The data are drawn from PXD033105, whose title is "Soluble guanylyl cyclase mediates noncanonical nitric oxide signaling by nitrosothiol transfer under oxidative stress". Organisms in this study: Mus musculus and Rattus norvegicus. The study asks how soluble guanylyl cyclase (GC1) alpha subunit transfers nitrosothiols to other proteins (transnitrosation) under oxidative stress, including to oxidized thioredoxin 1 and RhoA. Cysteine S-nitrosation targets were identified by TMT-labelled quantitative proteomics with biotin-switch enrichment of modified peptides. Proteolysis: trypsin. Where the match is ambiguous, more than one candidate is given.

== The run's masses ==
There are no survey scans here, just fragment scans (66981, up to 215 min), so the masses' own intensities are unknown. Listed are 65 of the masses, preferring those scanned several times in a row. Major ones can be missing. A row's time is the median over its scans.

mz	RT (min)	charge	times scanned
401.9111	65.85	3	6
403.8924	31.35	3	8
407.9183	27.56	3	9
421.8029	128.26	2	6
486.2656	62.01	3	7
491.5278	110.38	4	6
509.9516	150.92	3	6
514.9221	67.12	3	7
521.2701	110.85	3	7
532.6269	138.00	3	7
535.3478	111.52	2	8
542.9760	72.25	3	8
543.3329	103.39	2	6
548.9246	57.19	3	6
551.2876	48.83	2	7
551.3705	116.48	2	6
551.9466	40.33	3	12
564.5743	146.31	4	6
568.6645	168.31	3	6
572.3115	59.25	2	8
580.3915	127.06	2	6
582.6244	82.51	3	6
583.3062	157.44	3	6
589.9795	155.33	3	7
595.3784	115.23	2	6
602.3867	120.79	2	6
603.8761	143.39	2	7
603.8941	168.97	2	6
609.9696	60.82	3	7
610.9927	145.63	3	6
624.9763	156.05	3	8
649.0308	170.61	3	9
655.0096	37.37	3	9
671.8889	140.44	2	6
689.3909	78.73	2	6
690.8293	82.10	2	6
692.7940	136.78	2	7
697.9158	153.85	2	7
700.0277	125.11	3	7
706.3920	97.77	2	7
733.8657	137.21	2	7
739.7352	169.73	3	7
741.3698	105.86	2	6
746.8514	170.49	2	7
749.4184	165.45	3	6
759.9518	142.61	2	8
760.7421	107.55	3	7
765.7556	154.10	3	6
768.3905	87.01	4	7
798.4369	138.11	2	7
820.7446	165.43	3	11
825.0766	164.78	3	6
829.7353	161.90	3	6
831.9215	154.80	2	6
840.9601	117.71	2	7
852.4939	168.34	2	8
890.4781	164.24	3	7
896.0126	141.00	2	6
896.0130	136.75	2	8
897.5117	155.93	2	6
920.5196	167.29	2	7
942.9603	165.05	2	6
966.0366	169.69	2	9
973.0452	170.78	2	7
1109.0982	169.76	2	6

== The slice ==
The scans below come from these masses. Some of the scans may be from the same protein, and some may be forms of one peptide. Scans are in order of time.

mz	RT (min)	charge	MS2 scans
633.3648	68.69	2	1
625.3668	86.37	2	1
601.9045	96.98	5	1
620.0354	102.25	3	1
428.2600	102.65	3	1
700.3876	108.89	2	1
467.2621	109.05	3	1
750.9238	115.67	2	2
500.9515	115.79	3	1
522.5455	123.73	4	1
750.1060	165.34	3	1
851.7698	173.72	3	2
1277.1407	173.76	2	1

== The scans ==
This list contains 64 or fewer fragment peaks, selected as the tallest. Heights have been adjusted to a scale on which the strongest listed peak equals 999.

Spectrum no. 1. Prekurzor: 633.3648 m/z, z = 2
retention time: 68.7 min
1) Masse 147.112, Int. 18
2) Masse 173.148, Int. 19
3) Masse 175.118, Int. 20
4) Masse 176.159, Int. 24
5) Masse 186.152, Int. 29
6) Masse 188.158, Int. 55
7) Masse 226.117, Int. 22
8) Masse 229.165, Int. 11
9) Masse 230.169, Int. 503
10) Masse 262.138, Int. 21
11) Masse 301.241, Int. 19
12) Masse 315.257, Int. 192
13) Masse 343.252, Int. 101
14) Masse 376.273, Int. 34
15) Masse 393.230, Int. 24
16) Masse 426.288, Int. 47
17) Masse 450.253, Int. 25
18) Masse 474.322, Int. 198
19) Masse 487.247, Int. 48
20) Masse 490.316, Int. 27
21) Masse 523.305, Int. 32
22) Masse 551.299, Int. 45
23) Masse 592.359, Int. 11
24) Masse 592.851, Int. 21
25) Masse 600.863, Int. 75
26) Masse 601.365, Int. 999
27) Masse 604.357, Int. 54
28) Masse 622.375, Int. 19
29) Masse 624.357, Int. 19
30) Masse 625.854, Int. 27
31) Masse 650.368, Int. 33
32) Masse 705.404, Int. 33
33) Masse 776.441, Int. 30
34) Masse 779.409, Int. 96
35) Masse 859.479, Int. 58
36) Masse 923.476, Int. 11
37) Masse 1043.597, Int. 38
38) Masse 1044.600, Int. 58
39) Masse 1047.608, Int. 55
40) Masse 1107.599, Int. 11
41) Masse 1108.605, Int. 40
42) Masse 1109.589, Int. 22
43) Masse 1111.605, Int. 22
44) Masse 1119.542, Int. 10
Rank 1: (tmt)-IM(ox)ATNNK(tmt)
Estimated confidence: near certain
Source protein: Thioredoxin reductase 1, cytoplasmic (Txnrd1, O89049, Rattus norvegicus)
Fragment matches:
601.365  p-CH4SO^2+
230.169  tag ion
315.257  a(1)
343.252  b(1)
859.479  y(6)-CH4SO
604.357  y(3)
426.288  b(2)-CH4SO
376.273  y(1)
705.404  y(4)
776.441  y(5)
490.316  y(2)
624.357  p-H2O^2+
923.476  y(6)

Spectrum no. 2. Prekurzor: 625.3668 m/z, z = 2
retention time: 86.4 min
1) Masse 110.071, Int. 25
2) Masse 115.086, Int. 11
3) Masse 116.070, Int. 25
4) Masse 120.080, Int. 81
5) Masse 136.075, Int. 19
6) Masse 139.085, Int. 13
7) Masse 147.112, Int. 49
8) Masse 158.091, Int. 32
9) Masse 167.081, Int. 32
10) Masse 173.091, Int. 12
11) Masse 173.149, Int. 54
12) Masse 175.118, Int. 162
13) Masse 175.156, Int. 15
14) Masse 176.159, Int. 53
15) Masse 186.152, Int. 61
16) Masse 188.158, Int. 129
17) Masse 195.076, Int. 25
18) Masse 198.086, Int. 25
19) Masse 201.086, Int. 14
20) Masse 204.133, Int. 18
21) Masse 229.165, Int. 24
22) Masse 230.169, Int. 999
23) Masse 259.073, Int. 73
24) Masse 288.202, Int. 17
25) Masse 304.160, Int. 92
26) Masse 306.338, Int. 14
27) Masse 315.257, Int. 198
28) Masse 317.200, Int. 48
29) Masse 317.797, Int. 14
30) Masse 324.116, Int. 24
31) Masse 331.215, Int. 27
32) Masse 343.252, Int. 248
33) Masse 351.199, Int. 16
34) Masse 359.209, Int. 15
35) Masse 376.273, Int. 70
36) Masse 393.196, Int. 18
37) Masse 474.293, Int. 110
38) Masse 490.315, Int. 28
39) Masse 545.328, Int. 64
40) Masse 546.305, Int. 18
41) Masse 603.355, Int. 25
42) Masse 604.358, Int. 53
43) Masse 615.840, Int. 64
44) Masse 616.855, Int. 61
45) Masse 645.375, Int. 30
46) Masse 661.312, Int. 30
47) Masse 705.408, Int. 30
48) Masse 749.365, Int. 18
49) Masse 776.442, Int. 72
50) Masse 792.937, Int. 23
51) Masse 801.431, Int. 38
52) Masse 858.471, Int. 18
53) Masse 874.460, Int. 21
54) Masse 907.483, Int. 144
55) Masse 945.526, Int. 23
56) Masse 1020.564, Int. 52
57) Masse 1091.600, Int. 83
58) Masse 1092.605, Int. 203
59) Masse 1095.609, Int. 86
Compared with scan 1, this peptide measures about 16.00 Da lighter. The peaks in common include scan 1's b(1), y(1), y(2), y(3), y(4) and y(5). Moved by the same mass: that scan's y(6) to 907.483.
Rank 1: (tmt)-IMATNNK(tmt)
Estimated confidence: near certain
Source protein: Thioredoxin reductase 1, cytoplasmic (Txnrd1, O89049, Rattus norvegicus)
Fragment matches:
230.169  tag ion
343.252  b(1)
315.257  a(1)
907.483  y(6)
474.293  b(2)
776.442  y(5)
376.273  y(1)
545.328  b(3)
616.855  p-NH3^2+
604.358  y(3)
705.408  y(4)
490.315  y(2)
874.460  b(6)

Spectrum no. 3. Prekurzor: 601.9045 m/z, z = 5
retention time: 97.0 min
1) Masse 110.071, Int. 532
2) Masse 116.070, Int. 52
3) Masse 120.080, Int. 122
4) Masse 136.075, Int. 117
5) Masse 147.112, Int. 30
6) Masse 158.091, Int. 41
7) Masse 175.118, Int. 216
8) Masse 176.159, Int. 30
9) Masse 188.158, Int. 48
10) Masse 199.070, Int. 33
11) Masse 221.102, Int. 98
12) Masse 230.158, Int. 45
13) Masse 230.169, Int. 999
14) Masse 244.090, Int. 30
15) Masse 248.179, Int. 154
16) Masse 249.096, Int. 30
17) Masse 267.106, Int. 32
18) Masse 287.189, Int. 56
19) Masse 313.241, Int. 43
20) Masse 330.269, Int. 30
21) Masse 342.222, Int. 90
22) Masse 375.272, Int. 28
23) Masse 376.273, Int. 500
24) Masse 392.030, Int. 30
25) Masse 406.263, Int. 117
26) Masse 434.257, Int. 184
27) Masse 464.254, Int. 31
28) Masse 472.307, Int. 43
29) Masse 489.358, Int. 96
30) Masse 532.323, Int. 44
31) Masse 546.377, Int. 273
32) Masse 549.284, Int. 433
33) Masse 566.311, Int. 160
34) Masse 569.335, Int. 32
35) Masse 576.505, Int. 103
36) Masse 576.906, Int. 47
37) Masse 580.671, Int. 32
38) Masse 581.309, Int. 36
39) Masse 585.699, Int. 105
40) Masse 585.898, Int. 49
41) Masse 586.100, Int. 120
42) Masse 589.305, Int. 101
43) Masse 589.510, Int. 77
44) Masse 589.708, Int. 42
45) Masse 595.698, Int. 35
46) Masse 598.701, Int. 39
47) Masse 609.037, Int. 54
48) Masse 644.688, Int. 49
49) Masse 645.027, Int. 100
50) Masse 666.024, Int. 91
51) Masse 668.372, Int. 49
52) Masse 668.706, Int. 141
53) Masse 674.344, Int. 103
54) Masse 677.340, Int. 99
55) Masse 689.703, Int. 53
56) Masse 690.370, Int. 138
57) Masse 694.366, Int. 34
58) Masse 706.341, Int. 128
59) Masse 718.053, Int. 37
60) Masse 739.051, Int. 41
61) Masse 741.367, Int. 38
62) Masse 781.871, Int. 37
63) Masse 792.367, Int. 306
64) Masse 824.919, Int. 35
Rank 1: (tmt)-GFDQDM(ox)ANK(tmt)IGEHM(ox)EEHGIK(tmt)
Estimated confidence: near certain
Source protein: Thioredoxin reductase 1, cytoplasmic (Txnrd1, O89049, Rattus norvegicus)
Fragment matches:
230.169  tag ion
110.071  immonium H
376.273  y(1)
549.284  b(3)
792.367  b(5)
546.377  y(3)
434.257  b(2)
706.341  y(10)^2+
120.080  immonium F
406.263  a(2)
674.344  y(10)-CH4SO^2+
677.340  b(4)
489.358  y(2)
666.024  y(13)^3+
342.222  y(4)^2+
287.189  b(1)
689.703  y(14)^3+
472.307  internal-NK(tmt)
741.367  b(9)^2+
267.106  internal-EH
249.096  internal-EH-H2O
244.090  internal-DQ

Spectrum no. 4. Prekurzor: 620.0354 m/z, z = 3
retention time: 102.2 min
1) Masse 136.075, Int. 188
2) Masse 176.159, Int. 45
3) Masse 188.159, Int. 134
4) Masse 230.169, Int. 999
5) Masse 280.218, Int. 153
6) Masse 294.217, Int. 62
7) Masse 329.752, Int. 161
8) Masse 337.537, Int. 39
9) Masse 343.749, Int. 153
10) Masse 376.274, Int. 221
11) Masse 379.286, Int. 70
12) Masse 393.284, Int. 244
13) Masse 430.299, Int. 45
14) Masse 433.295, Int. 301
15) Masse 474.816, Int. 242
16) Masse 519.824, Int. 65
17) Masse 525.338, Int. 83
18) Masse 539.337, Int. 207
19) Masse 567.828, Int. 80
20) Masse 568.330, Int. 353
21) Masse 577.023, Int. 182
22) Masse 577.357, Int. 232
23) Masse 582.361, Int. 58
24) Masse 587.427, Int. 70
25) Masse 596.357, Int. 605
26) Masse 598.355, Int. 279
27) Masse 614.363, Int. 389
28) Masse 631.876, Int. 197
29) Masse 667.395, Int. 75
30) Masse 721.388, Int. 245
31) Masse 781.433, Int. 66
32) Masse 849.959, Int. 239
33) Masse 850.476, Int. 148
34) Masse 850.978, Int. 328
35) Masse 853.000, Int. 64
Rank 1: (tmt)-K(tmt)VVYENAYGK(tmt)
Estimated confidence: near certain
Source protein: Thioredoxin reductase 1, cytoplasmic (Txnrd1, O89049, Rattus norvegicus)
Fragment matches:
230.169  tag ion
596.357  y(3)
614.363  p-NH3^3+
433.295  y(2)
393.284  b(3)^2+
474.816  b(4)^2+
376.274  y(1)
539.337  b(5)^2+
631.876  b(7)^2+
136.075  immonium Y
343.749  b(2)^2+
667.395  y(4)
587.427  b(1)
781.433  y(5)
294.217  b(1)^2+

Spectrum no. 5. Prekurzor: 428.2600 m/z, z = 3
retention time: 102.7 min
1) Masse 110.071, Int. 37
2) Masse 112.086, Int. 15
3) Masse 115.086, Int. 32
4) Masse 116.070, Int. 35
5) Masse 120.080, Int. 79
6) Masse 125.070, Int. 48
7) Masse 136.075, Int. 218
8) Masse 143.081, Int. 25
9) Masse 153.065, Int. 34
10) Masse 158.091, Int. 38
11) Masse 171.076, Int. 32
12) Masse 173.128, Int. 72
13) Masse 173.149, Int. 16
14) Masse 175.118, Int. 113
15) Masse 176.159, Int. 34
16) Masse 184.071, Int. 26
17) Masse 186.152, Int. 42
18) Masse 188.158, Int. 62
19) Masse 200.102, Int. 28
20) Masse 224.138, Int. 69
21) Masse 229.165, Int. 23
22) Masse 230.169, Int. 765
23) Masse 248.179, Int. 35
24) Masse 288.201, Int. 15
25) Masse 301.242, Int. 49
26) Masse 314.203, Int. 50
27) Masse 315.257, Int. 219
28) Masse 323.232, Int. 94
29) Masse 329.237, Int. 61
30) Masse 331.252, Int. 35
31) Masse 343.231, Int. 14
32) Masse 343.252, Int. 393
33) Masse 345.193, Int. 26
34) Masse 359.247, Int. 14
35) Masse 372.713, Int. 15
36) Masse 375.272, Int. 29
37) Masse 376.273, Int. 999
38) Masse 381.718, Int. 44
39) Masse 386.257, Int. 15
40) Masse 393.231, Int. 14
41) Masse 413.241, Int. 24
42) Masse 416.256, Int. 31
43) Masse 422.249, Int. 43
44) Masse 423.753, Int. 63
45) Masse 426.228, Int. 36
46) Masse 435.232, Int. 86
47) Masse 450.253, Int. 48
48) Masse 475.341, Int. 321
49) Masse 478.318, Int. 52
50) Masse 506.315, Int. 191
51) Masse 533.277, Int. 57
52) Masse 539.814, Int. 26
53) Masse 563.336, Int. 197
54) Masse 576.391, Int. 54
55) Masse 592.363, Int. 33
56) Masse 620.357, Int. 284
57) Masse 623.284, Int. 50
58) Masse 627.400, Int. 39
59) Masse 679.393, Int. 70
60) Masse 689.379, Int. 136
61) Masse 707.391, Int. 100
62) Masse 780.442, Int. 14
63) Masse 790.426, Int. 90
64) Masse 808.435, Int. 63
Rank 1: (tmt)-LYGGSTVK(tmt)
Estimated confidence: near certain
Source protein: Thioredoxin reductase 1, cytoplasmic (Txnrd1, O89049, Rattus norvegicus)
Fragment matches:
376.273  y(1)
230.169  tag ion
343.252  b(1)
475.341  y(2)
620.357  b(4)
315.257  a(1)
136.075  immonium Y
563.336  b(3)
506.315  b(2)
689.379  b(5)-H2O
707.391  b(5)
790.426  b(6)-H2O
679.393  a(5)
808.435  b(6)
576.391  y(3)
478.318  a(2)
592.363  a(4)
359.247  y(1)-NH3
780.442  a(6)

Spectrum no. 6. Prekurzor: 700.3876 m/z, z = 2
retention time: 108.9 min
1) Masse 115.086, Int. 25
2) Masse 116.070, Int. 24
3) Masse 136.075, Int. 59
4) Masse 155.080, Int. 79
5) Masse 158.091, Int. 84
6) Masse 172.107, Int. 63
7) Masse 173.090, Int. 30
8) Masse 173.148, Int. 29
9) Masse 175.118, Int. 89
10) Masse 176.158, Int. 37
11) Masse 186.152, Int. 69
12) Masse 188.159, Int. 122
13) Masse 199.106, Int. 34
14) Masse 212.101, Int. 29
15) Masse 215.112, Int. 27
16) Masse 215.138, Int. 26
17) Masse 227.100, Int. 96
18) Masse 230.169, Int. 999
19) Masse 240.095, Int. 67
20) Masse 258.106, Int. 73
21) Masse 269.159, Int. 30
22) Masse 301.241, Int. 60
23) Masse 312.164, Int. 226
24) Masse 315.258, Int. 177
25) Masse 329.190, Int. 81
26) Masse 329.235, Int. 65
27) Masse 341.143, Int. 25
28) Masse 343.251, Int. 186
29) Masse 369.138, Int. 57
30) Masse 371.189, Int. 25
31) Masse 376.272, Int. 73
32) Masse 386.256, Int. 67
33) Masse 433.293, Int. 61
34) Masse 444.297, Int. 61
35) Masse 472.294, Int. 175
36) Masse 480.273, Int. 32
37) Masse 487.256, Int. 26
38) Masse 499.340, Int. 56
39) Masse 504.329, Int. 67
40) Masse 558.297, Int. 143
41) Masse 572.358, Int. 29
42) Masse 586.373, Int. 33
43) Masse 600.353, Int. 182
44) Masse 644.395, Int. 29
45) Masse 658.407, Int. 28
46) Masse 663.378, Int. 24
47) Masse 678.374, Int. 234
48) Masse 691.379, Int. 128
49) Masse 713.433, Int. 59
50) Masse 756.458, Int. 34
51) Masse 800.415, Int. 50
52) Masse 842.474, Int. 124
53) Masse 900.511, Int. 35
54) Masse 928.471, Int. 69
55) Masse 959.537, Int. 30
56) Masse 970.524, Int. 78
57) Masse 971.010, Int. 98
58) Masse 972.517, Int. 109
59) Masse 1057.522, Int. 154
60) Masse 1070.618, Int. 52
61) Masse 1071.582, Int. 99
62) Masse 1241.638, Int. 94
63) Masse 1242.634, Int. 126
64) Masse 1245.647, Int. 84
Rank 1: (tmt)-IEQIEAGTPGR
Estimated confidence: near certain
Source protein: Thioredoxin reductase 1, cytoplasmic (Txnrd1, O89049, Rattus norvegicus)
Fragment matches:
230.169  tag ion
312.164  y(3)-NH3
343.251  b(1)
600.353  b(3)
315.258  a(1)
472.294  b(2)
1057.522  y(10)
558.297  y(6)
691.379  p-H2O^2+
842.474  b(5)
1071.582  b(8)
175.118  y(1)
158.091  y(1)-NH3
329.190  y(3)
970.524  b(7)
258.106  internal-EAG
928.471  y(9)
240.095  internal-EAG-H2O
444.297  a(2)
713.433  b(4)
800.415  y(8)
572.358  a(3)
215.112  y(2)-NH3
487.256  y(5)
371.189  internal-EQI

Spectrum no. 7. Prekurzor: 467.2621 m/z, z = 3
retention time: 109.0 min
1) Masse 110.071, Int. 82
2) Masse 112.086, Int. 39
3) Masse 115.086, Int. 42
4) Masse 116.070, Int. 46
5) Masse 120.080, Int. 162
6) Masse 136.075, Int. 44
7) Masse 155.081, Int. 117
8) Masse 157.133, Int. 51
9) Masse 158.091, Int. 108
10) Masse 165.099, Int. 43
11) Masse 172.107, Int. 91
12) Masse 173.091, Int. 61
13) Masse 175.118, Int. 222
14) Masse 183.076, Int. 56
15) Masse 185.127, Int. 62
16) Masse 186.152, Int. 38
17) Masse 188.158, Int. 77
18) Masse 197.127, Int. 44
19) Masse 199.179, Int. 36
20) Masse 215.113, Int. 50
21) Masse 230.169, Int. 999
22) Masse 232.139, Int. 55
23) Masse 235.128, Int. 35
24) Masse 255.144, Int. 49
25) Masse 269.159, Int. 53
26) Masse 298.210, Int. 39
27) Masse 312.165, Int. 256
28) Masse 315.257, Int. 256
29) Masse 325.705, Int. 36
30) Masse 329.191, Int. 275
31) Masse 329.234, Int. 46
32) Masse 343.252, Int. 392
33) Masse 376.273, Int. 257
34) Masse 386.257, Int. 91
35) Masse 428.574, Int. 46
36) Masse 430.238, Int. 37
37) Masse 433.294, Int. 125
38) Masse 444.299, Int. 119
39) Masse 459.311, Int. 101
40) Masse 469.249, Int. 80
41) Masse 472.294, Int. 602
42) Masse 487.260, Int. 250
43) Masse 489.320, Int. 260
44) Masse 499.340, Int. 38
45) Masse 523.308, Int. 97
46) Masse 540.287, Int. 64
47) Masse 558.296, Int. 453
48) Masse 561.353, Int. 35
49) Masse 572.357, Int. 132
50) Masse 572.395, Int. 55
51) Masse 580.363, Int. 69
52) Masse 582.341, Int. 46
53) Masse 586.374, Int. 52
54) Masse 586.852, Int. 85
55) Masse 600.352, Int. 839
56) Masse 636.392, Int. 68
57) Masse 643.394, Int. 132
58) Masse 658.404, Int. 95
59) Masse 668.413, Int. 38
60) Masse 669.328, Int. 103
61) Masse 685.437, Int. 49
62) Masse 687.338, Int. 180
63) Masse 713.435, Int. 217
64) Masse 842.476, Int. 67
The same neutral mass as scan 6, in a different charge state and at about the same time. Recurring here: that scan's b(2), b(3), b(4), b(5), y(1), y(3), y(5) and y(6).
Rank 1: (tmt)-IEQIEAGTPGR
Estimated confidence: near certain
Source protein: Thioredoxin reductase 1, cytoplasmic (Txnrd1, O89049, Rattus norvegicus)
Fragment matches:
230.169  tag ion
600.352  b(3)
472.294  b(2)
558.296  y(6)
343.252  b(1)
329.191  y(3)
315.257  a(1)
312.165  y(3)-NH3
487.260  y(5)
175.118  y(1)
713.435  b(4)
687.338  y(7)
572.357  a(3)
444.299  a(2)
155.081  internal-PG
158.091  y(1)-NH3
669.328  y(7)-H2O
469.249  y(5)-H2O
842.476  b(5)
540.287  y(6)-H2O
232.139  y(2)
215.113  y(2)-NH3
685.437  a(4)
582.341  b(3)-H2O
165.099  y(3)^2+
112.086  immonium R-NH3
430.238  y(4)
235.128  y(5)-H2O^2+

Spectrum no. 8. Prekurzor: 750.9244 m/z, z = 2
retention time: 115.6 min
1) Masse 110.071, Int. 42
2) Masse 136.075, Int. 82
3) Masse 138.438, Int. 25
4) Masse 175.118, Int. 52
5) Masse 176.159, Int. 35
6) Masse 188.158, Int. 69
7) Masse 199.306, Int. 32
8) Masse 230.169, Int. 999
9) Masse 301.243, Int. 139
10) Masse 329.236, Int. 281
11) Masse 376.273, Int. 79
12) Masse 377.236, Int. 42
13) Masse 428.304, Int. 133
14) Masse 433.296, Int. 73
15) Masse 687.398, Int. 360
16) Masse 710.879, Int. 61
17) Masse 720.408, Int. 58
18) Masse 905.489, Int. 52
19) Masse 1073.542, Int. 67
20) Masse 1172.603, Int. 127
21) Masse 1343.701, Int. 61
Rank 1: (tmt)-VVYENAYGK(tmt)
Estimated confidence: near certain
Source protein: Thioredoxin reductase 1, cytoplasmic (Txnrd1, O89049, Rattus norvegicus)
Fragment matches:
230.169  tag ion
329.236  b(1)
301.243  a(1)
428.304  b(2)
1172.603  y(8)
136.075  immonium Y
376.273  y(1)
433.296  y(2)
1073.542  y(7)
720.408  b(4)
905.489  b(6)

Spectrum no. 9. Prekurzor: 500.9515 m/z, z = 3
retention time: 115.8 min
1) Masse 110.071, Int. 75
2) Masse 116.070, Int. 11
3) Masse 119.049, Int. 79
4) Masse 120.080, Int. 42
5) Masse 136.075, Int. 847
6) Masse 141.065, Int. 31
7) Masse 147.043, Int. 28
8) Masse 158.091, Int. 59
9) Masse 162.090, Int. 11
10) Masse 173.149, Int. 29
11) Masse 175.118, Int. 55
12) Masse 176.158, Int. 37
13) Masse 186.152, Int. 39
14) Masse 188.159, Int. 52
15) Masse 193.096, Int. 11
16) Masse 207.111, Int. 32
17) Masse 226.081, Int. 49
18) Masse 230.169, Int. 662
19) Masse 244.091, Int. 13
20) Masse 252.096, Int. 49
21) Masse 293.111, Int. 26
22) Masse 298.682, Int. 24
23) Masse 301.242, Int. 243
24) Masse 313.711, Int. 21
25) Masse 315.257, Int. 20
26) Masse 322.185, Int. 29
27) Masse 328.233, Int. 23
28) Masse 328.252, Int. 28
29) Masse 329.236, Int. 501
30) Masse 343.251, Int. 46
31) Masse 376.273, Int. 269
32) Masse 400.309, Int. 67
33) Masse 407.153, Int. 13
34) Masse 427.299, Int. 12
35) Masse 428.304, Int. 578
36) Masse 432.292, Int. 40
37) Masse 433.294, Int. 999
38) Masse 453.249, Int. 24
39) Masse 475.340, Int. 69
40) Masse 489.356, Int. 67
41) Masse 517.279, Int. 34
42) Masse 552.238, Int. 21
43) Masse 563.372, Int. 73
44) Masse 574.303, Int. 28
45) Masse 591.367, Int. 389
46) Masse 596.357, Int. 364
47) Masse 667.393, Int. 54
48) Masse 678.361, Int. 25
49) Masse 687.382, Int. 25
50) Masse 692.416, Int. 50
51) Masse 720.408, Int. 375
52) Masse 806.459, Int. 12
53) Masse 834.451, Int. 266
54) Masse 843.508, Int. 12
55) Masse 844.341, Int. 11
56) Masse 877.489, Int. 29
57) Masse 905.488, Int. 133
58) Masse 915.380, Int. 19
The same neutral mass as scan 8, at another charge and at about the same time. Recurring here: that scan's b(1), b(2), b(4), b(6), y(1) and y(2).
Rank 1: (tmt)-VVYENAYGK(tmt)
Estimated confidence: near certain
Source protein: Thioredoxin reductase 1, cytoplasmic (Txnrd1, O89049, Rattus norvegicus)
Fragment matches:
433.294  y(2)
136.075  immonium Y
230.169  tag ion
428.304  b(2)
329.236  b(1)
591.367  b(3)
720.408  b(4)
596.357  y(3)
376.273  y(1)
834.451  b(5)
301.242  a(1)
905.488  b(6)
563.372  a(3)
400.309  a(2)
667.393  y(4)
692.416  a(4)
226.081  internal-EN-H2O
877.489  a(6)
293.111  internal-YE
298.682  y(3)^2+
407.153  internal-YEN
244.091  internal-EN
806.459  a(5)

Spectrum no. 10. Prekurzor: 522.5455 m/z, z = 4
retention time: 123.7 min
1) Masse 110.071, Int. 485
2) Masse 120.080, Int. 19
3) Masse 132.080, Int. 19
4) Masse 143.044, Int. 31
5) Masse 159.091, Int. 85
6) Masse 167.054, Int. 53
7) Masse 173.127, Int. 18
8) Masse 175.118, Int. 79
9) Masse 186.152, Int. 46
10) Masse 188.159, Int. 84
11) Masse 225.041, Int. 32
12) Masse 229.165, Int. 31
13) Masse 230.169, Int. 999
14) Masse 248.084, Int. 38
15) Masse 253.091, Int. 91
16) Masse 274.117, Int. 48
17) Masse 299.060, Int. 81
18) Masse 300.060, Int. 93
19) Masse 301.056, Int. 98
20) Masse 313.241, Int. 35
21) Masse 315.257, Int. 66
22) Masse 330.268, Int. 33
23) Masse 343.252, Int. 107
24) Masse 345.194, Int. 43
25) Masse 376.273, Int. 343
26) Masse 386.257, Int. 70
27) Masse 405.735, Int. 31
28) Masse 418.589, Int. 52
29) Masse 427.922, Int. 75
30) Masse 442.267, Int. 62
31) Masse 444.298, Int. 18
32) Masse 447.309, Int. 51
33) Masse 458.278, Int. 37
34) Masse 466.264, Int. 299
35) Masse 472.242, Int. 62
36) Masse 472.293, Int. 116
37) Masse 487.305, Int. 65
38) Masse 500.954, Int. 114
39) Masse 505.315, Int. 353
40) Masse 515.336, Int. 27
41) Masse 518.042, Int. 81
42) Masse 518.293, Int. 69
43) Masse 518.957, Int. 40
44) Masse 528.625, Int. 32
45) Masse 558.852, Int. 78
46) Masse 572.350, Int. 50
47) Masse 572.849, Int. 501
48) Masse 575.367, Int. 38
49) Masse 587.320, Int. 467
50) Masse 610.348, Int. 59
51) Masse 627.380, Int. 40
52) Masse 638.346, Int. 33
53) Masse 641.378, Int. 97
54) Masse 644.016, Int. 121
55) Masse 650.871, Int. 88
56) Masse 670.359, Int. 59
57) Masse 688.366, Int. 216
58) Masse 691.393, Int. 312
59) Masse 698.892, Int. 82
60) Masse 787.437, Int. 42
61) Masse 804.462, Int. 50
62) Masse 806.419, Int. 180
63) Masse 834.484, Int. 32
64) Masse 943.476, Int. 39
Rank 1: (tmt)-LEDTVK(tmt)HDWEK(tmt)
Estimated confidence: near certain
Source protein: Thioredoxin reductase 1, cytoplasmic (Txnrd1, O89049, Rattus norvegicus)
Fragment matches:
230.169  tag ion
572.849  b(6)^2+
110.071  immonium H
587.320  b(3)
505.315  y(2)
376.273  y(1)
691.393  y(3)
466.264  b(8)^3+
688.366  b(4)
806.419  y(4)
472.293  b(2)
500.954  y(8)^3+
343.252  b(1)
641.378  b(7)^2+
253.091  internal-HD
650.871  y(6)^2+
159.091  immonium W
698.892  b(8)^2+
518.042  p-H2O^4+
427.922  b(7)^3+
518.293  p-NH3^4+
315.257  a(1)
487.305  y(2)-H2O
472.242  y(5)^2+
610.348  internal-K(tmt)HD
670.359  b(4)-H2O
787.437  b(5)
943.476  y(5)
444.298  a(2)

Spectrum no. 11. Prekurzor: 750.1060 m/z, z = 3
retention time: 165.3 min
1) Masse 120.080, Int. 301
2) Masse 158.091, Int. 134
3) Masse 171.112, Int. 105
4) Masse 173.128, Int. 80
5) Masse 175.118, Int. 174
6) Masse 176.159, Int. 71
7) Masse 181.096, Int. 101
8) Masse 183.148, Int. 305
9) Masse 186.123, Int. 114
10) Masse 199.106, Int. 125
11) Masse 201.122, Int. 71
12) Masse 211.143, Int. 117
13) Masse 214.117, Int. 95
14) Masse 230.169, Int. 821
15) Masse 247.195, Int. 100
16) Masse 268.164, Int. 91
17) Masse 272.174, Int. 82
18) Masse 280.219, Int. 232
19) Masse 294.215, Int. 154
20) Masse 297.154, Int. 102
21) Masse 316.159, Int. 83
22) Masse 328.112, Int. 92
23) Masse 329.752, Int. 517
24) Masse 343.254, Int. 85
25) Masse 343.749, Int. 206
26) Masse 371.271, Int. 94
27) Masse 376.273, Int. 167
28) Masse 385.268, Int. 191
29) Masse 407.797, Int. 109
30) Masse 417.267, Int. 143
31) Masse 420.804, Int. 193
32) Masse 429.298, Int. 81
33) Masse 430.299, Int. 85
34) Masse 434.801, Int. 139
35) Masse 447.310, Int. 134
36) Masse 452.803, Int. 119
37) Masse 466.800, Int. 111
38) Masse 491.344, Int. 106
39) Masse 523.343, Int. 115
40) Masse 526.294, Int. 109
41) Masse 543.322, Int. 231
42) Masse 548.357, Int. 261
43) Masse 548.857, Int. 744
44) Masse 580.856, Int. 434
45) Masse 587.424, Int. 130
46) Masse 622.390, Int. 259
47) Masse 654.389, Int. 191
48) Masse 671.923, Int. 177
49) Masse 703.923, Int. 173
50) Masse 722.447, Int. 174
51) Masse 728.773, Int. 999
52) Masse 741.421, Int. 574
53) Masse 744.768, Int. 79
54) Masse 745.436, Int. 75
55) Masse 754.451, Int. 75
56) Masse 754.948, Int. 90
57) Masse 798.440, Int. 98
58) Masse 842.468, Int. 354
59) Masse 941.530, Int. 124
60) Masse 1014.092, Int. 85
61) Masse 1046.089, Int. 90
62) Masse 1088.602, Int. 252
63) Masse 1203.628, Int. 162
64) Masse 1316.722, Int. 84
Rank 1: (tmt)-K(tmt)VM(ox)VLDFVTPTPLGTR
Estimated confidence: near certain
Source protein: Thioredoxin reductase 1, cytoplasmic (Txnrd1, O89049, Rattus norvegicus)
Fragment matches:
728.773  p-CH4SO^3+
230.169  tag ion
741.421  y(7)
580.856  b(6)^2+
842.468  y(8)
120.080  immonium F
1088.602  y(10)
543.322  y(5)
343.749  b(2)^2+
654.389  b(7)^2+
175.118  y(1)
703.923  b(8)^2+
1203.628  y(11)
294.215  b(1)^2+
417.267  b(3)^2+
158.091  y(1)-NH3
587.424  b(1)
941.530  y(9)
523.343  b(5)^2+
466.800  b(4)^2+
526.294  y(5)-NH3
268.164  internal-PLG
754.948  b(9)^2+ isotope
1316.722  y(12)
316.159  y(3)-NH3
754.451  b(9)^2+
745.436  b(9)-H2O^2+

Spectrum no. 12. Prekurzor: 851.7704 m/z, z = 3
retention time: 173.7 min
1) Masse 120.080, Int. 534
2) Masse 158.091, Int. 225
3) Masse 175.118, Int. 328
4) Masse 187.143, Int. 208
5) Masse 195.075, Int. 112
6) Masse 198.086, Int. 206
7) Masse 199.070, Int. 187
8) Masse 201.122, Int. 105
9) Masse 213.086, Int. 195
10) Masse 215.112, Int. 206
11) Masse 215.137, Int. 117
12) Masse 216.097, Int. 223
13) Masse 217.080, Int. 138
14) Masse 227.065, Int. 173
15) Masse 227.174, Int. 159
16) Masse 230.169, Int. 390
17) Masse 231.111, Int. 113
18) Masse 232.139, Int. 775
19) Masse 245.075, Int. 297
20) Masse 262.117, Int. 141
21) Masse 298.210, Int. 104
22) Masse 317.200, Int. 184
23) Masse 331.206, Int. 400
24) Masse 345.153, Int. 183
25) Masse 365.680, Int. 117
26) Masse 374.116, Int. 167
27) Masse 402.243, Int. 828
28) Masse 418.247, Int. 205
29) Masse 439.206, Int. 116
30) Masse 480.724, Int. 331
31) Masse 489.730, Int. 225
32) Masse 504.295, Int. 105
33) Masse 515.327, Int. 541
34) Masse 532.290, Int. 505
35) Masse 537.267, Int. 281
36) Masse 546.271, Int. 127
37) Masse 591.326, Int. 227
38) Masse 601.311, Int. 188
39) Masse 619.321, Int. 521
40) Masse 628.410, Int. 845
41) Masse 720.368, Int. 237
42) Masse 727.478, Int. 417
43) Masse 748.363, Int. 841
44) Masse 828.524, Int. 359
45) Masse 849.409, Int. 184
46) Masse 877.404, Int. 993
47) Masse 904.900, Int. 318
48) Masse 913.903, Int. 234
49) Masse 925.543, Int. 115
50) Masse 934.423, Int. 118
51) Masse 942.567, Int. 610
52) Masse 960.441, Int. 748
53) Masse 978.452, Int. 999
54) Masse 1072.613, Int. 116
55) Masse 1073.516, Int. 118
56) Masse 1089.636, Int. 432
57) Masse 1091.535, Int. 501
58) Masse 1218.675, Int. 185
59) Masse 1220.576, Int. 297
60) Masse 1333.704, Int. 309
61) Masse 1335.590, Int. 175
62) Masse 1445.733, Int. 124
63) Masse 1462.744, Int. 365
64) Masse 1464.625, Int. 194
Rank 1: (tmt)-STNSEETIEDEFNTVLLAVGR
Estimated confidence: very likely
Source protein: Thioredoxin reductase 1, cytoplasmic (Txnrd1, O89049, Rattus norvegicus)
Fragment matches:
978.452  b(7)
877.404  b(6)
628.410  y(6)
748.363  b(5)
402.243  y(4)
232.139  y(2)
960.441  b(7)-H2O
942.567  y(9)
515.327  y(5)
120.080  immonium F
619.321  b(4)
532.290  b(3)
1091.535  b(8)
1089.636  y(10)
727.478  y(7)
331.206  y(3)
230.169  tag ion
1462.744  y(13)
828.524  y(8)
175.118  y(1)
1333.704  y(12)
245.075  internal-ED
1220.576  b(9)
720.368  a(5)
591.326  a(4)
158.091  y(1)-NH3
216.097  internal-TN
187.143  internal-TI-CO
198.086  internal-TN-H2O
215.112  y(2)-NH3
418.247  b(2)
601.311  b(4)-H2O
199.070  internal-SE-H2O
1218.675  y(11)
317.200  b(1)
849.409  a(6)
227.065  internal-ED-H2O
374.116  internal-EDE
227.174  internal-LL
262.117  internal-FN
217.080  internal-SE
1073.516  b(8)-H2O
215.137  internal-TI
1072.613  y(10)-NH3
925.543  y(9)-NH3
201.122  internal-TV
504.295  a(3)
298.210  internal-LLA

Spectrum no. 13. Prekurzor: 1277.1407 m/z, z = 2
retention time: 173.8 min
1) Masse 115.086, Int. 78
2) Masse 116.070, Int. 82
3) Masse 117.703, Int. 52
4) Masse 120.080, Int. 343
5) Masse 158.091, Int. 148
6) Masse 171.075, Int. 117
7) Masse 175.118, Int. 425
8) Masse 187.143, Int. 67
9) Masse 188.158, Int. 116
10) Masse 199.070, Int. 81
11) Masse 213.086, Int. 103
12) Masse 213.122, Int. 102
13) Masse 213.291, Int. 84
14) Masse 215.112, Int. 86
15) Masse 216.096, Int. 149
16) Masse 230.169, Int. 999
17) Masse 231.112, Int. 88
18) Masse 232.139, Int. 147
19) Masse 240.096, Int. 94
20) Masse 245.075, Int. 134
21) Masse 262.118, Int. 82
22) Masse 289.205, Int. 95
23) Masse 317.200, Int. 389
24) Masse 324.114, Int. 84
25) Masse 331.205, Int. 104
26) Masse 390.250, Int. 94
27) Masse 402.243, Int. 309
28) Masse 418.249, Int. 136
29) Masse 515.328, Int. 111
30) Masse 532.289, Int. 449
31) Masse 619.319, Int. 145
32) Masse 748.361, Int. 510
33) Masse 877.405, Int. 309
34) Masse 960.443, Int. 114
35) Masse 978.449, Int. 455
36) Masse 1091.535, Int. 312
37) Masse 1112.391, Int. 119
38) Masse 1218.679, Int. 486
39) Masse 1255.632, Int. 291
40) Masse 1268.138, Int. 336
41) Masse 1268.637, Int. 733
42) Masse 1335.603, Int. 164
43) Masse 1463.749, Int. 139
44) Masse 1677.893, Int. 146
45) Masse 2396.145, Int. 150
The same neutral mass as scan 12, in a different charge state and at about the same time. The peaks in common include that scan's b(7), b(8), y(1), y(2), y(3), y(4), y(5) and y(11).
Rank 1: (tmt)-STNSEETIEDEFNTVLLAVGR
Estimated confidence: near certain
Source protein: Thioredoxin reductase 1, cytoplasmic (Txnrd1, O89049, Rattus norvegicus)
Fragment matches:
230.169  tag ion
1268.637  p-NH3^2+
748.361  b(5)
1218.679  y(11)
978.449  b(7)
532.289  b(3)
175.118  y(1)
317.200  b(1)
120.080  immonium F
1268.138  p-H2O^2+
1091.535  b(8)
402.243  y(4)
877.405  b(6)
1335.603  b(10)
216.096  internal-TN
158.091  y(1)-NH3
232.139  y(2)
619.319  b(4)
418.249  b(2)
245.075  internal-ED
960.443  b(7)-H2O
515.328  y(5)
331.205  y(3)
289.205  a(1)
390.250  a(2)
215.112  y(2)-NH3
262.118  internal-FN

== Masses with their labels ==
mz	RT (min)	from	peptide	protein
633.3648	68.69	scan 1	(tmt)-IM(ox)ATNNK(tmt)	Txnrd1
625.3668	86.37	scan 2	(tmt)-IMATNNK(tmt)	Txnrd1
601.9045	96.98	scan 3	(tmt)-GFDQDM(ox)ANK(tmt)IGEHM(ox)EEHGIK(tmt)	Txnrd1
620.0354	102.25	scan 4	(tmt)-K(tmt)VVYENAYGK(tmt)	Txnrd1
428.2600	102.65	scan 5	(tmt)-LYGGSTVK(tmt)	Txnrd1
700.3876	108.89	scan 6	(tmt)-IEQIEAGTPGR	Txnrd1
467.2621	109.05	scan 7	(tmt)-IEQIEAGTPGR	Txnrd1
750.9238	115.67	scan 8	(tmt)-VVYENAYGK(tmt)	Txnrd1
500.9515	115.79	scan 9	(tmt)-VVYENAYGK(tmt)	Txnrd1
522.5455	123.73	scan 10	(tmt)-LEDTVK(tmt)HDWEK(tmt)	Txnrd1
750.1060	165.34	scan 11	(tmt)-K(tmt)VM(ox)VLDFVTPTPLGTR	Txnrd1
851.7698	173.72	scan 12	(tmt)-STNSEETIEDEFNTVLLAVGR	Txnrd1
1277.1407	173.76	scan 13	(tmt)-STNSEETIEDEFNTVLLAVGR	Txnrd1

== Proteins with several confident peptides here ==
- Scans 1, 2, 3, 4, 5, 6, 7, 8, 9, 10, 11, 12 and 13: 9 peptides of Thioredoxin reductase 1, cytoplasmic (Txnrd1, O89049, Rattus norvegicus). These scans cover residues 37-52, 90-100, 124-133, 140-146, 227-246, 256-266, 273-293 and 357-364 of its 499 residues.